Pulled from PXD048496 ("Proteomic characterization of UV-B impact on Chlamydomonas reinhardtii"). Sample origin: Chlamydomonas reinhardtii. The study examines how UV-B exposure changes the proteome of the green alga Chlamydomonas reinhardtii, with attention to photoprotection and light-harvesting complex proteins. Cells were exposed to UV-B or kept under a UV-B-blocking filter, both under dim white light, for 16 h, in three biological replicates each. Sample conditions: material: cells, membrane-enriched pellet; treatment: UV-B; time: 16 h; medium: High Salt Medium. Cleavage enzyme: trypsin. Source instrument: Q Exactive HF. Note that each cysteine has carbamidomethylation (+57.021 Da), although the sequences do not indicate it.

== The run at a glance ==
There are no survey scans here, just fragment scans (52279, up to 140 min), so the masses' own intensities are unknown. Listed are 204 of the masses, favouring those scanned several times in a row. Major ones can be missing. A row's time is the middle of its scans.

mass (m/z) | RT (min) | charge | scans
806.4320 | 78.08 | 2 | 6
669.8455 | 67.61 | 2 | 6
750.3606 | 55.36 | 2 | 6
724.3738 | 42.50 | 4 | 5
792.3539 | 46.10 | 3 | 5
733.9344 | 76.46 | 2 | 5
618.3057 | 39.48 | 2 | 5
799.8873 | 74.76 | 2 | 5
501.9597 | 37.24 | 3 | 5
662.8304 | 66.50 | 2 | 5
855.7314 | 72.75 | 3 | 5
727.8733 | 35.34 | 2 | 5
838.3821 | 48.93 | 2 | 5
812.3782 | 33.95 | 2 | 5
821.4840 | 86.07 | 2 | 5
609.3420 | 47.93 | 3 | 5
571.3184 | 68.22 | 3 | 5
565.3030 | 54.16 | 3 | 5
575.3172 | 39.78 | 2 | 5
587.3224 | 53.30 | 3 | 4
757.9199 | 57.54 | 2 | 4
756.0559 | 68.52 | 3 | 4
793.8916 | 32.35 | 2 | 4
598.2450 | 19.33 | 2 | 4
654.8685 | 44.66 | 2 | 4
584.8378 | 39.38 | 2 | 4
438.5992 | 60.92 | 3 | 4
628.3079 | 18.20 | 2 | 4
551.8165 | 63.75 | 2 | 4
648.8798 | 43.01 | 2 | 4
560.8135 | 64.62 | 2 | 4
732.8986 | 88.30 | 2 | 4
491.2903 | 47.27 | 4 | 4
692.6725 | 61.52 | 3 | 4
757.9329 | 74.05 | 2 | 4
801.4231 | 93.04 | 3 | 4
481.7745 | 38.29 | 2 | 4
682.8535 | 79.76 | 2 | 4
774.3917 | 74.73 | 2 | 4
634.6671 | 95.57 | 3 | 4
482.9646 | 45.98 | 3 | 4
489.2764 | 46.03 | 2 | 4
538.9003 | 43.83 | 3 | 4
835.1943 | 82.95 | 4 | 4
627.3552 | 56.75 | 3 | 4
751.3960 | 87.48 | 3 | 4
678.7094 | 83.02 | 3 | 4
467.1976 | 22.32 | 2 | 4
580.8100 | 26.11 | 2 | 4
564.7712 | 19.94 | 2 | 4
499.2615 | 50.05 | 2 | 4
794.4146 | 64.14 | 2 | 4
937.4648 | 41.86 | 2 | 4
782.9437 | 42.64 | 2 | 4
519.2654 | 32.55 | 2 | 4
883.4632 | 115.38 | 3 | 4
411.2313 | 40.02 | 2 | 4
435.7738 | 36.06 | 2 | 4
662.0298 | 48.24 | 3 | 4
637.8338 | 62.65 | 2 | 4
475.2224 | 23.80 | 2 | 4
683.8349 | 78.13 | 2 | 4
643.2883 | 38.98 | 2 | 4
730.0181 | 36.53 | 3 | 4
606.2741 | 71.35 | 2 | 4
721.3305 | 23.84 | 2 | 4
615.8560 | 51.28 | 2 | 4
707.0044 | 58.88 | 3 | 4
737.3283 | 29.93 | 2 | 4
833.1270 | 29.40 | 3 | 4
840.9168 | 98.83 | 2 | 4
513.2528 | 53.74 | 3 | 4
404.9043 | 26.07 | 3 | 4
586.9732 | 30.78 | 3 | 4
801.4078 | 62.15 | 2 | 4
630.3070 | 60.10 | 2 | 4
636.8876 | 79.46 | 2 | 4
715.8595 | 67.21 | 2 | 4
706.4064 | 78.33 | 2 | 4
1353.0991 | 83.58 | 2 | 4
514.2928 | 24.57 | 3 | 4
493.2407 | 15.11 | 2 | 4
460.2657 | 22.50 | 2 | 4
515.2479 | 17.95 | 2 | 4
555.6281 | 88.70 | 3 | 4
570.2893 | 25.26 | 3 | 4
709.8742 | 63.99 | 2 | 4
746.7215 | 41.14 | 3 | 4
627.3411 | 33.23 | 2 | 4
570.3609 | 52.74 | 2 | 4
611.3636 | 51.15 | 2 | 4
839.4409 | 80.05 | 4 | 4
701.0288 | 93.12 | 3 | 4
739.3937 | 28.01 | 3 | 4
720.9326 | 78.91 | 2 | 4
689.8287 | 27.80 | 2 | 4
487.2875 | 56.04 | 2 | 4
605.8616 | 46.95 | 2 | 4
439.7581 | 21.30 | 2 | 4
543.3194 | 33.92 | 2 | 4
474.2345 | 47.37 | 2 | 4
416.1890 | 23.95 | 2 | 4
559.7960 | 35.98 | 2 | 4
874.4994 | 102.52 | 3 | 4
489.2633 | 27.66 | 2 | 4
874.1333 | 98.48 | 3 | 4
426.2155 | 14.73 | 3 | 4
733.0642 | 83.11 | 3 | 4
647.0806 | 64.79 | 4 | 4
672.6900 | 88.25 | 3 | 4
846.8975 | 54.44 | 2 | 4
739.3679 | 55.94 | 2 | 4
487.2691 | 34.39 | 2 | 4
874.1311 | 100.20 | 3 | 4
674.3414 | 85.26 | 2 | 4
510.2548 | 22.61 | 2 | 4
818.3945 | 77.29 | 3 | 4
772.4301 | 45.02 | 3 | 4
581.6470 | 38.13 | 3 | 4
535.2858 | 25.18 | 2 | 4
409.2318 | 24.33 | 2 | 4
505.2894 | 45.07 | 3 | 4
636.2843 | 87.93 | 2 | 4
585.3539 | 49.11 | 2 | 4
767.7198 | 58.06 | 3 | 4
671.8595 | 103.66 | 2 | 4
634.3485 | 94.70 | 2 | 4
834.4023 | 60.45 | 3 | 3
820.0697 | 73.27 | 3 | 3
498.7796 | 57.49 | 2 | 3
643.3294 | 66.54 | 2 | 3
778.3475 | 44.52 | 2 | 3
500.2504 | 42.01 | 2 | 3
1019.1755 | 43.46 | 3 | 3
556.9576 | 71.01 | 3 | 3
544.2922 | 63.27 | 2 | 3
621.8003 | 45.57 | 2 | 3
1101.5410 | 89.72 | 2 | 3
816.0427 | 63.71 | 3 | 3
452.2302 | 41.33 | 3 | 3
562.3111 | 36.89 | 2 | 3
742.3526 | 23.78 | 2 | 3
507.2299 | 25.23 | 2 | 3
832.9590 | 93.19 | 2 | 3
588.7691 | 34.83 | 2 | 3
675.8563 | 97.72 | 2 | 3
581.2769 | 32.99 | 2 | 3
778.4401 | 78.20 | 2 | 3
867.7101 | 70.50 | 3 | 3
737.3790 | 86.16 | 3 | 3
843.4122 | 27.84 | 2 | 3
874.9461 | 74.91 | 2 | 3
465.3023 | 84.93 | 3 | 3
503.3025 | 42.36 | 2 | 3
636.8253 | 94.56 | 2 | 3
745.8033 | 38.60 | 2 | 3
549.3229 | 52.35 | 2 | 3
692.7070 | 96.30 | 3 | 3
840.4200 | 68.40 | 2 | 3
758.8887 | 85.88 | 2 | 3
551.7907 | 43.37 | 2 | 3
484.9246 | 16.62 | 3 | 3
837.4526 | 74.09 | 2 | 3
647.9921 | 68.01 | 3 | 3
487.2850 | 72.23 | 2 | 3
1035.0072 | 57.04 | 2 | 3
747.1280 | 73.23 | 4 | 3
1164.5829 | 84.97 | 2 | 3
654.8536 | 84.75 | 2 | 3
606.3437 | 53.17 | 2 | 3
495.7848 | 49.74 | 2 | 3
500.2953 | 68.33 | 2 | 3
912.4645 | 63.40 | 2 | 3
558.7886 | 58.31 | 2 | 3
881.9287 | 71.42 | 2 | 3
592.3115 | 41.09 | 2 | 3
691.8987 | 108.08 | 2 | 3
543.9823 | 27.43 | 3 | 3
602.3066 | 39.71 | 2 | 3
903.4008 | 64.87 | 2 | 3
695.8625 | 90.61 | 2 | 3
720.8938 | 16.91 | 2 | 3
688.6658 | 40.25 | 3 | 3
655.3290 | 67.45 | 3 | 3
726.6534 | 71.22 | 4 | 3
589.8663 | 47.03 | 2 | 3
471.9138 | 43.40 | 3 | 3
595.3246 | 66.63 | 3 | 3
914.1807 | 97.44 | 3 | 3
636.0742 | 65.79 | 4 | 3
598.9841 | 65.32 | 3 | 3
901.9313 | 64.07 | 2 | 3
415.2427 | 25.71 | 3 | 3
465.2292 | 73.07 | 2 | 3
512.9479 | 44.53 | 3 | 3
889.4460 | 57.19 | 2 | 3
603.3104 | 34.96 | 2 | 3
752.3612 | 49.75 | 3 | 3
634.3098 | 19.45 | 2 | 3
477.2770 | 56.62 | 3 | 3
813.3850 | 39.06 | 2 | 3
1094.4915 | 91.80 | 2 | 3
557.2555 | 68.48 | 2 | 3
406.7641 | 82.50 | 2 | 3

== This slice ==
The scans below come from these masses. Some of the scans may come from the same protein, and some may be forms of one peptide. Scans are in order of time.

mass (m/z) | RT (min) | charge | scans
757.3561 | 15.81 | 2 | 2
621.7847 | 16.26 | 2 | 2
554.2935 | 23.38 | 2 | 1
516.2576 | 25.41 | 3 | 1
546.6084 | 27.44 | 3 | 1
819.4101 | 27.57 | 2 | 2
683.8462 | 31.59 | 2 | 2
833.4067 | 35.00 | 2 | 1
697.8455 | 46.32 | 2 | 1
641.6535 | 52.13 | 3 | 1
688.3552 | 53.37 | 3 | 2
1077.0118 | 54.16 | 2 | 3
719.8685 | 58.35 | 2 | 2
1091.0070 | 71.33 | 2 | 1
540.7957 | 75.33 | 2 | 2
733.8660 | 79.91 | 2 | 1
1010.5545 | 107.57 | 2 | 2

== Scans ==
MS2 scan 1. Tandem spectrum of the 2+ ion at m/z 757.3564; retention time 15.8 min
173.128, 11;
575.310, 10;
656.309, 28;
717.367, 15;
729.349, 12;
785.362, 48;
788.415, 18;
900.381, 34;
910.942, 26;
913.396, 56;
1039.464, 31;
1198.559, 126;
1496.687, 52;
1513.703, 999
Suggested sequence: SIDAARDEGFNYR
How sure: fairly high
Matched peaks:
  173.128 a(2)+
  656.309 y(5)+
  729.349 b(7)+
  785.362 y(6)+
  900.381 y(7)+
  1039.464 y(8)-NH3+
  1198.559 y(10)+
  1513.703 prec+

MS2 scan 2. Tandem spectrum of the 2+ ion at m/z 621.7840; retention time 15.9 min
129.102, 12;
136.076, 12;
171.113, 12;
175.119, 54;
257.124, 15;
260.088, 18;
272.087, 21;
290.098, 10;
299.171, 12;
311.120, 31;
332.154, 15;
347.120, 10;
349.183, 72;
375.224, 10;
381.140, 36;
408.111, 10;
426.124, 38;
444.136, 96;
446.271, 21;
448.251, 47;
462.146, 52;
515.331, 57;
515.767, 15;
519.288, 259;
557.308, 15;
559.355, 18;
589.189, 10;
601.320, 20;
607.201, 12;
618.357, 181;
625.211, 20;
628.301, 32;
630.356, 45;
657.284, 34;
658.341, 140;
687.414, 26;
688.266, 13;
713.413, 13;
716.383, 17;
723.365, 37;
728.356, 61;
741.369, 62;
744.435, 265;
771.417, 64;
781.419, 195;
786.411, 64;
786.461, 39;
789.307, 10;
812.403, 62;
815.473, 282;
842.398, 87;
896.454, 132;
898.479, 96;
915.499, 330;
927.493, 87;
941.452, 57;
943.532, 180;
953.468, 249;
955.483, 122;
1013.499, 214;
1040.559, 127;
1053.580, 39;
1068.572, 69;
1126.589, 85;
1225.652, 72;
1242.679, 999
Suggested sequence: (+27.99)-SSSGDYVAVSSR
How sure: fairly high
Matched peaks:
  136.076 imm. Y
  175.119 y(1)+
  260.088 SGD internal
  272.087 b(3)-H2O+
  290.098 b(3)+
  332.154 y(3)-NH3+
  347.120 b(4)+
  349.183 y(3)+
  444.136 b(5)-H2O+
  448.251 y(4)+
  462.146 b(5)+
  519.288 y(5)+
  607.201 b(6)-H2O+
  618.357 y(6)+
  625.211 b(6)+
  781.419 y(7)+
  896.454 y(8)+
  953.468 y(9)+

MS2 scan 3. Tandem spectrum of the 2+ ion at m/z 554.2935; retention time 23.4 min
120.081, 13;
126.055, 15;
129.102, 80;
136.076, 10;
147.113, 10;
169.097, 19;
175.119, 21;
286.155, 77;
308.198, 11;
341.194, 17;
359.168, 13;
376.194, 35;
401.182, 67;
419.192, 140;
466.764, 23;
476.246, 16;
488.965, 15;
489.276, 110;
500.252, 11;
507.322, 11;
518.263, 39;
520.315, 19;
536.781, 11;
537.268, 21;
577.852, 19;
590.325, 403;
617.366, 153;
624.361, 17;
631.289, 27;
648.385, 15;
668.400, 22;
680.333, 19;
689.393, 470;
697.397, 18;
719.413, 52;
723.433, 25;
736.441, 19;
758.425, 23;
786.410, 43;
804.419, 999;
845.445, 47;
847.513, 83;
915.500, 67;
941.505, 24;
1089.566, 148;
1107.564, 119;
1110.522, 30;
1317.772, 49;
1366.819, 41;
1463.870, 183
Suggested sequence: (+27.99)-FKDVTINSR
How sure: fairly high
Matched peaks:
  120.081 imm. F
  175.119 y(1)+
  286.155 b(2)-H2O+
  359.168 y(3)-NH3+
  376.194 y(3)+
  401.182 b(3)-H2O+
  419.192 b(3)+
  466.764 y(8)++
  489.276 y(4)+
  500.252 b(4)-H2O+
  518.263 b(4)+
  590.325 y(5)+
  689.393 y(6)+
  786.410 y(7)-H2O+
  804.419 y(7)+

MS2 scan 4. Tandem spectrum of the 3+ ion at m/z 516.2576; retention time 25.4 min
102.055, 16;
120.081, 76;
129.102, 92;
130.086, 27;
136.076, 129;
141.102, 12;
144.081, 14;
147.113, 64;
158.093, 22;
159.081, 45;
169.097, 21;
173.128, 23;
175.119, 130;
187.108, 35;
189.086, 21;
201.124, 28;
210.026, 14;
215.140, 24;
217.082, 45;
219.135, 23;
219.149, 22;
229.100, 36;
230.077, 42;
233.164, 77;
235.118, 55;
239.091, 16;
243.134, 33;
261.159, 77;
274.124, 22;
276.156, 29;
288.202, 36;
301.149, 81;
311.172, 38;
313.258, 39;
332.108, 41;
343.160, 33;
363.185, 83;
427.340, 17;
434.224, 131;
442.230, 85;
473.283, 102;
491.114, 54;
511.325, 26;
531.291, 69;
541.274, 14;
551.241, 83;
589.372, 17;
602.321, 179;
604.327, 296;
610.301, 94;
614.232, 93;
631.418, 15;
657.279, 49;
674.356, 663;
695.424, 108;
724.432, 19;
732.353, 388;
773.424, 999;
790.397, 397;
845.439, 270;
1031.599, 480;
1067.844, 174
Suggested sequence: GGDVLVSEDAGLASEK
How sure: high
Matched peaks:
  102.055 imm. E
  129.102 y(1)-H2O+
  130.086 y(1)-NH3+
  147.113 y(1)+
  230.077 b(3)+
  276.156 y(2)+
  363.185 y(3)+
  434.224 y(4)+
  442.230 b(5)+
  604.327 y(6)+
  790.397 y(8)+

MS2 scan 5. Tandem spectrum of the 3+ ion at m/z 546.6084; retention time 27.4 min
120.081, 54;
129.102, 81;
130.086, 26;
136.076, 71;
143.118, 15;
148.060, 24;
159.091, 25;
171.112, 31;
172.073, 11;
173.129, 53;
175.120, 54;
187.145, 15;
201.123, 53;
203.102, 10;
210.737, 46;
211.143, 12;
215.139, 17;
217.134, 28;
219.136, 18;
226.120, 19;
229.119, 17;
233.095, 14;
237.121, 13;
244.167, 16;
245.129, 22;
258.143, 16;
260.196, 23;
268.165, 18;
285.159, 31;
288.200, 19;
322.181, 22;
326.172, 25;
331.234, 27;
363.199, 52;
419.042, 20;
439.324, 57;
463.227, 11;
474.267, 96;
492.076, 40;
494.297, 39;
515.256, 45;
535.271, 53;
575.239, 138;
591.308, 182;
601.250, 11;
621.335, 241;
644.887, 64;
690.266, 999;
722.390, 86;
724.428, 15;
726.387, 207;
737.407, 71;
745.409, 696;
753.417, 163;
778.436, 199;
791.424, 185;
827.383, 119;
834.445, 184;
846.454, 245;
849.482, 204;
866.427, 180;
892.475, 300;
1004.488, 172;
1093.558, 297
Suggested sequence: DRSTDDVAGNLYAIK
How sure: high
Matched peaks:
  129.102 y(1)-H2O+
  130.086 y(1)-NH3+
  136.076 imm. Y
  260.196 y(2)+
  331.234 y(3)+
  494.297 y(4)+
  575.239 b(5)+
  690.266 b(6)+
  778.436 y(7)+
  849.482 y(8)+

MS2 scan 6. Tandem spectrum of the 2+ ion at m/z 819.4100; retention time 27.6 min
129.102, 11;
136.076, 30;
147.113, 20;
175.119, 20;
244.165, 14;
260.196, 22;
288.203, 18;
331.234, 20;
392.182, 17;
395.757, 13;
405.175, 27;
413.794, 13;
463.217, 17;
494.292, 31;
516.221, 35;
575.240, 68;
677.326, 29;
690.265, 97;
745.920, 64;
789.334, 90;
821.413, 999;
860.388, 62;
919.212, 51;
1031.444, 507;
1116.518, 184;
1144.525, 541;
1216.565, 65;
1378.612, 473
The same neutral mass as scan 5, in a different charge state and at about the same time. Shared peaks include that scan's b(5)+, b(6)+, y(2)+, y(3)+ and y(4)+.
Suggested sequence: DRSTDDVAGNLYAIK
How sure: high
Matched peaks:
  129.102 y(1)-H2O+
  136.076 imm. Y
  147.113 y(1)+
  260.196 y(2)+
  331.234 y(3)+
  494.292 y(4)+
  516.221 b(10)++
  575.240 b(5)+
  690.265 b(6)+
  789.334 b(7)+
  860.388 b(8)+
  1031.444 b(10)+
  1116.518 a(11)+
  1144.525 b(11)+
  1378.612 b(13)+

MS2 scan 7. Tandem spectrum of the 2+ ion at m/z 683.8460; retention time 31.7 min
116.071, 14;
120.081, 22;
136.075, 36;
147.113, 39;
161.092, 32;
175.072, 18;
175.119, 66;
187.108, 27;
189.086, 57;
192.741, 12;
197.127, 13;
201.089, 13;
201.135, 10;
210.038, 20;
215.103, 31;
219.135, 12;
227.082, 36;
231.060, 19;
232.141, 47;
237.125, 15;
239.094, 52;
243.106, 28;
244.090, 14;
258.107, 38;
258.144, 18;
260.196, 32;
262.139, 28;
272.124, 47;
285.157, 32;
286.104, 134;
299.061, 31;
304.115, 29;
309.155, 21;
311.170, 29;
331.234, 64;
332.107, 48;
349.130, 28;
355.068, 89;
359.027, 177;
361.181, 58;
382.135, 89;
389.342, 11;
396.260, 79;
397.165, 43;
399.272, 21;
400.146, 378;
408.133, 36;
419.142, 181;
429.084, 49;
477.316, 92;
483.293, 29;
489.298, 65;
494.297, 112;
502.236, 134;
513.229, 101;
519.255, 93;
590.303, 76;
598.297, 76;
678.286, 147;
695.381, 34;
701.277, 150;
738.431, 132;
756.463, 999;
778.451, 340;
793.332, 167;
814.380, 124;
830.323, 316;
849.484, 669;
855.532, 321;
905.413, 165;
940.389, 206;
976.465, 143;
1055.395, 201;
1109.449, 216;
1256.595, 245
Relative to scan 5, the neutral mass is about 271.13 Da lighter. Shared peaks include that scan's y(2)+, y(3)+, y(4)+, y(7)+ and y(8)+. Moved by the same mass: that scan's b(5)+ to 304.115 (b(3)+ here), b(6)+ to 419.142 (b(4)+ here).
Suggested sequence: STDDVAGNLYAIK
How sure: high
Matched peaks:
  136.075 imm. Y
  147.113 y(1)+
  161.092 a(2)+
  189.086 b(2)+
  260.196 y(2)+
  285.157 GNL internal
  286.104 b(3)-H2O+
  304.115 b(3)+
  331.234 y(3)+
  332.107 TDD internal
  419.142 b(4)+
  494.297 y(4)+
  778.451 y(7)+
  849.484 y(8)+

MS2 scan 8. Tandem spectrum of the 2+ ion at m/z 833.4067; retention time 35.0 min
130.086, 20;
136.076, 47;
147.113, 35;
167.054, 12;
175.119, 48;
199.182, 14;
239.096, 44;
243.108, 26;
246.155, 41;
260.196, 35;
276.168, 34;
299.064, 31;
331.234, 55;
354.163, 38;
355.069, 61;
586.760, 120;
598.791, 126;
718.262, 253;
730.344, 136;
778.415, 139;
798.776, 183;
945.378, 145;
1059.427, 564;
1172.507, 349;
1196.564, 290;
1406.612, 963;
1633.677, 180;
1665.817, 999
Compared with scan 6, this peptide measures about 27.99 Da heavier. Shared peaks include scan 6's y(1)+, y(2)+ and y(3)+. Shifted by that mass: scan 6's b(6)+ to 718.262, b(10)+ to 1059.427, b(11)+ to 1172.507, b(13)+ to 1406.612.
Suggested sequence: (+27.99)-DRSTDDVAGNLYAIK
How sure: low
Matched peaks:
  130.086 y(1)-NH3+
  136.076 imm. Y
  147.113 y(1)+
  243.108 AGN internal
  260.196 y(2)+
  331.234 y(3)+
  586.760 b(11)++
  718.262 b(6)+
  945.378 b(9)+
  1059.427 b(10)+
  1172.507 b(11)+
  1406.612 b(13)+

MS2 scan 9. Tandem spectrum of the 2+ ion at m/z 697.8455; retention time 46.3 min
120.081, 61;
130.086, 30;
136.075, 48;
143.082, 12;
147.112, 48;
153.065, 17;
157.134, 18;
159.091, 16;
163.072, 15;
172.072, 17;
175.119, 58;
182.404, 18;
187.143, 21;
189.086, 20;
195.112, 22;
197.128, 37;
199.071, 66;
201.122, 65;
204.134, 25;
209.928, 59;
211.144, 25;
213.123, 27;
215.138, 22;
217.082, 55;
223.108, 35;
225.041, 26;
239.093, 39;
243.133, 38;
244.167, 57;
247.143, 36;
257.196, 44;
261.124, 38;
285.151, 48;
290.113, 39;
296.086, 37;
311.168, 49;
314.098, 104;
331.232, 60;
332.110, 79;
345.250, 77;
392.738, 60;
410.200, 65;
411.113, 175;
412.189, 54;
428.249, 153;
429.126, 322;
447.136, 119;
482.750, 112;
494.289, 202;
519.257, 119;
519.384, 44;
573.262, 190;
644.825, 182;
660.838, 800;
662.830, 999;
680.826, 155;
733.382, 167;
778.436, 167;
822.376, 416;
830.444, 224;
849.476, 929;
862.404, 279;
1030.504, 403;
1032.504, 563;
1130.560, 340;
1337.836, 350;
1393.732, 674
Compared with scan 7, the neutral mass is about 28.00 Da heavier. Shared peaks include that scan's y(1)+, y(3)+, y(4)+, y(7)+ and y(8)+. Shifted by that mass: scan 7's b(2)+ to 217.082, b(3)+ to 332.110, b(4)+ to 447.136.
Suggested sequence: (+27.99)-STDDVAGNLYAIK
How sure: fairly high
Matched peaks:
  130.086 y(1)-NH3+
  136.075 imm. Y
  147.112 y(1)+
  189.086 a(2)+
  199.071 b(2)-H2O+
  217.082 b(2)+
  314.098 b(3)-H2O+
  331.232 y(3)+
  332.110 b(3)+
  429.126 b(4)-H2O+
  447.136 b(4)+
  494.289 y(4)+
  778.436 y(7)+
  849.476 y(8)+

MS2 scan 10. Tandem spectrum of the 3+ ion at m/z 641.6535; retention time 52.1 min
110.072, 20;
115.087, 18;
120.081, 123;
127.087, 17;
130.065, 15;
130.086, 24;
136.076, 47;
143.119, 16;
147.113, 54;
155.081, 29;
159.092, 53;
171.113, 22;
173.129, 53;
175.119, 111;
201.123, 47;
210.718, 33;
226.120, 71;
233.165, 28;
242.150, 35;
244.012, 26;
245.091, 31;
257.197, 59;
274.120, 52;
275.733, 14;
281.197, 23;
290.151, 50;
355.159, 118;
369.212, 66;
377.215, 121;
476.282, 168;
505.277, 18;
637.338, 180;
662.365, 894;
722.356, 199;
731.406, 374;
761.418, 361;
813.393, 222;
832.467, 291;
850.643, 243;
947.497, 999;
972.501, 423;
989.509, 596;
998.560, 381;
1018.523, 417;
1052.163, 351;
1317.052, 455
Suggested sequence: LQNM(+15.99)GFTPAGEVWVTTR
How sure: high
Matched peaks:
  120.081 imm. F
  159.092 imm. W
  173.129 VT-CO internal
  175.119 y(1)+
  201.123 VT internal
  226.120 PAG internal
  242.150 b(2)+
  355.159 PAGE internal
  377.215 y(3)+
  476.282 y(4)+
  662.365 y(5)+
  947.497 y(8)+
  1018.523 y(9)+

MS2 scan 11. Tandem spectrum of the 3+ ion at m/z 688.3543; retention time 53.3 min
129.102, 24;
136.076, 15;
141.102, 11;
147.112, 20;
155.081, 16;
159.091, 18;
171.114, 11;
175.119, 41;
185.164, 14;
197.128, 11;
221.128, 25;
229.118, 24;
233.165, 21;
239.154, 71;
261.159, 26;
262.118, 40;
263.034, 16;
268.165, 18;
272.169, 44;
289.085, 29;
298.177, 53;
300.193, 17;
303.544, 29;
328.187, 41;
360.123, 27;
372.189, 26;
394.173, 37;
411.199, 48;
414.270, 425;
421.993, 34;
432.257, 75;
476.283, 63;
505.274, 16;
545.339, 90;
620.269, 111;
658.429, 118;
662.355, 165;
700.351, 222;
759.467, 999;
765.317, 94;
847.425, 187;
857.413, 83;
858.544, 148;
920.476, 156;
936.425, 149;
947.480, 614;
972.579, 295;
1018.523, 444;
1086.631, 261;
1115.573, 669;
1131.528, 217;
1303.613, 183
Compared with scan 10, this peptide measures about 140.10 Da heavier. Shared peaks include scan 10's y(1)+, y(4)+, y(5)+, y(8)+ and y(9)+.
Suggested sequence: RLQNMGFTPAGEVWVTTR
How sure: fairly high
Matched peaks:
  159.091 imm. W
  175.119 y(1)+
  476.283 y(4)+
  662.355 y(5)+
  700.351 b(6)+
  847.425 b(7)+
  947.480 y(8)+
  1018.523 y(9)+
  1115.573 y(10)+

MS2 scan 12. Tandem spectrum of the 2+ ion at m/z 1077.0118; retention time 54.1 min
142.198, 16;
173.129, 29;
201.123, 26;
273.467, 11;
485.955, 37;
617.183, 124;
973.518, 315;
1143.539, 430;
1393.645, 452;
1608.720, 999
Suggested sequence: TVSSGISGASYYEGSFSNLAR
How sure: low
Matched peaks:
  173.129 a(2)+
  201.123 b(2)+
  1143.539 y(10)+
  1393.645 y(12)+
  1608.720 y(15)+

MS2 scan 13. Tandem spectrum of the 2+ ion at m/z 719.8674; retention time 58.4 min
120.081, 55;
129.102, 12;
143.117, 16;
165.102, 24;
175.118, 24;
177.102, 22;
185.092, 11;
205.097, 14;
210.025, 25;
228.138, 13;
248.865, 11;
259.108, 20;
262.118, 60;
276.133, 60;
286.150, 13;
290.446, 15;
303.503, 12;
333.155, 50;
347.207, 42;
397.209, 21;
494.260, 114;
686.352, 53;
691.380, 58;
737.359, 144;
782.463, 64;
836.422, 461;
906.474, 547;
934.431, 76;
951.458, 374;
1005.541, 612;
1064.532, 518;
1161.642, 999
Suggested sequence: GFGILDVGFRDDK
How sure: high
Matched peaks:
  120.081 imm. F
  129.102 y(1)-H2O+
  177.102 a(2)+
  205.097 b(2)+
  262.118 b(3)+
  737.359 y(6)+
  836.422 y(7)+
  906.474 b(9)+
  934.431 y(8)-NH3+
  951.458 y(8)+
  1064.532 y(9)+

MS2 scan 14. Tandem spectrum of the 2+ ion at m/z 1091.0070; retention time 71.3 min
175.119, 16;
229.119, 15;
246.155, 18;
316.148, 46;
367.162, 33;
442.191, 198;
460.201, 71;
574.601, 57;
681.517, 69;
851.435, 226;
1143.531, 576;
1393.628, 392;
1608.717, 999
Suggested sequence: (+27.99)-TVSSGISGASYYEGSFSNLAR
How sure: low
Matched peaks:
  175.119 y(1)+
  229.119 b(2)+
  246.155 y(2)+
  316.148 b(3)+
  442.191 b(5)-H2O+
  460.201 b(5)+
  851.435 y(8)+
  1143.531 y(10)+
  1393.628 y(12)+
  1608.717 y(15)+

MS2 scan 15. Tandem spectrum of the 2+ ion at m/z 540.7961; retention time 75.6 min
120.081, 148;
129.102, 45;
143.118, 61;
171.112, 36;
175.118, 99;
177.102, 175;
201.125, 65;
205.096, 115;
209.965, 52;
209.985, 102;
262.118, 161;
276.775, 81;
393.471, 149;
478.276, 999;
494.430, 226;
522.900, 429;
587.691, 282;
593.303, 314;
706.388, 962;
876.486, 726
Compared with scan 13, the neutral mass is about 358.14 Da lighter. The peaks in common include scan 13's b(2)+ and b(3)+. Shifted by that mass: scan 13's y(7)+ to 478.276 (y(4)+ here), y(8)+ to 593.303 (y(5)+ here), y(9)+ to 706.388 (y(6)+ here).
Suggested sequence: GFGILDVGFR
How sure: high
Matched peaks:
  120.081 imm. F
  143.118 GI-CO internal
  171.112 GI internal
  175.118 y(1)+
  177.102 a(2)+
  205.096 b(2)+
  262.118 b(3)+
  478.276 y(4)+
  593.303 y(5)+
  706.388 y(6)+
  876.486 y(8)+

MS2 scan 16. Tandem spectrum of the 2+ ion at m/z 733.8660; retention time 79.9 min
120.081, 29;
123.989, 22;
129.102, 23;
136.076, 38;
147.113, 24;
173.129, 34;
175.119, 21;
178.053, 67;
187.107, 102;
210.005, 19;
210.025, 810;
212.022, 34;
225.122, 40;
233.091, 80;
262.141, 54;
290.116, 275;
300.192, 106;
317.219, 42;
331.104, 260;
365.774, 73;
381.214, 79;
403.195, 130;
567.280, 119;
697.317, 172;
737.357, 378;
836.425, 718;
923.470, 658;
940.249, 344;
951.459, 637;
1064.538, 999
Relative to scan 13, the neutral mass is about 28.00 Da heavier. The peaks in common include scan 13's y(6)+, y(7)+, y(8)+ and y(9)+. Moved by the same mass: scan 13's b(2)+ to 233.091, b(3)+ to 290.116.
Suggested sequence: (+27.99)-GFGILDVGFRDDK
How sure: medium
Matched peaks:
  120.081 imm. F
  129.102 y(1)-H2O+
  147.113 y(1)+
  233.091 b(2)+
  262.141 y(2)+
  290.116 b(3)+
  403.195 b(4)+
  737.357 y(6)+
  836.425 y(7)+
  951.459 y(8)+
  1064.538 y(9)+

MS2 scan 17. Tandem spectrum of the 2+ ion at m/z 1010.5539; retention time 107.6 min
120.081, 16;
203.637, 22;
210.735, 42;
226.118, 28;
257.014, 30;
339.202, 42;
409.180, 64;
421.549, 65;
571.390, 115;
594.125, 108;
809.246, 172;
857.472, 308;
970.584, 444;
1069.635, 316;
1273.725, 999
Suggested sequence: FFNPQLGFVLGNDGILLR
How sure: fairly high
Matched peaks:
  120.081 imm. F
  226.118 PQ internal
  339.202 PQL internal
  409.180 b(3)+
  571.390 y(5)+
  857.472 y(8)+
  970.584 y(9)+
  1069.635 y(10)+
  1273.725 y(12)+

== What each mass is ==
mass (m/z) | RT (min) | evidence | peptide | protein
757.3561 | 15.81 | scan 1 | SIDAARDEGFNYR | Photosystem II stability/assembly factor (A0A2K3DNI1)
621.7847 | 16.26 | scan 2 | (+27.99)-SSSGDYVAVSSR | Photosystem II stability/assembly factor (A0A2K3DNI1)
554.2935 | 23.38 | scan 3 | (+27.99)-FKDVTINSR | Photosystem II stability/assembly factor (A0A2K3DNI1)
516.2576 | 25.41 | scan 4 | GGDVLVSEDAGLASEK | Photosystem II stability/assembly factor (A0A2K3DNI1)
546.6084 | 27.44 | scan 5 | DRSTDDVAGNLYAIK | Photosystem II stability/assembly factor (A0A2K3DNI1)
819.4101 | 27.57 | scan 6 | DRSTDDVAGNLYAIK | Photosystem II stability/assembly factor (A0A2K3DNI1)
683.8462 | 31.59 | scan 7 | STDDVAGNLYAIK | Photosystem II stability/assembly factor (A0A2K3DNI1)
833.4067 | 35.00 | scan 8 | (+27.99)-DRSTDDVAGNLYAIK (uncertain) | Photosystem II stability/assembly factor (A0A2K3DNI1), if the peptide is right
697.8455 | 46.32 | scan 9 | (+27.99)-STDDVAGNLYAIK | Photosystem II stability/assembly factor (A0A2K3DNI1)
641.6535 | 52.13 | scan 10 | LQNM(+15.99)GFTPAGEVWVTTR | Photosystem II stability/assembly factor (A0A2K3DNI1)
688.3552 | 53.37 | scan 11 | RLQNMGFTPAGEVWVTTR | Photosystem II stability/assembly factor (A0A2K3DNI1)
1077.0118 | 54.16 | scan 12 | TVSSGISGASYYEGSFSNLAR (uncertain) | Photosystem II stability/assembly factor (A0A2K3DNI1), if the peptide is right
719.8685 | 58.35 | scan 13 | GFGILDVGFRDDK | Photosystem II stability/assembly factor (A0A2K3DNI1)
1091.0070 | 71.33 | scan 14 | (+27.99)-TVSSGISGASYYEGSFSNLAR (only a guess) | Photosystem II stability/assembly factor (A0A2K3DNI1), if the peptide is right
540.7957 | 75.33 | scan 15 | GFGILDVGFR | Photosystem II stability/assembly factor (A0A2K3DNI1)
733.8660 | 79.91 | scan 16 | (+27.99)-GFGILDVGFRDDK (uncertain) | Photosystem II stability/assembly factor (A0A2K3DNI1), if the peptide is right
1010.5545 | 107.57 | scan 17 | FFNPQLGFVLGNDGILLR | Photosystem II stability/assembly factor (A0A2K3DNI1)

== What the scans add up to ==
- Scans 1, 2, 3, 4, 5, 6, 7, 9, 10, 11, 13, 15 and 17: 11 peptides of Photosystem II stability/assembly factor (CHLRE_06g273700v5, A0A2K3DNI1). These scans cover residues 128-140, 251-262, 286-341 and 365-397 of its 403 residues. Scans 8, 12, 14 and 16 may belong here too.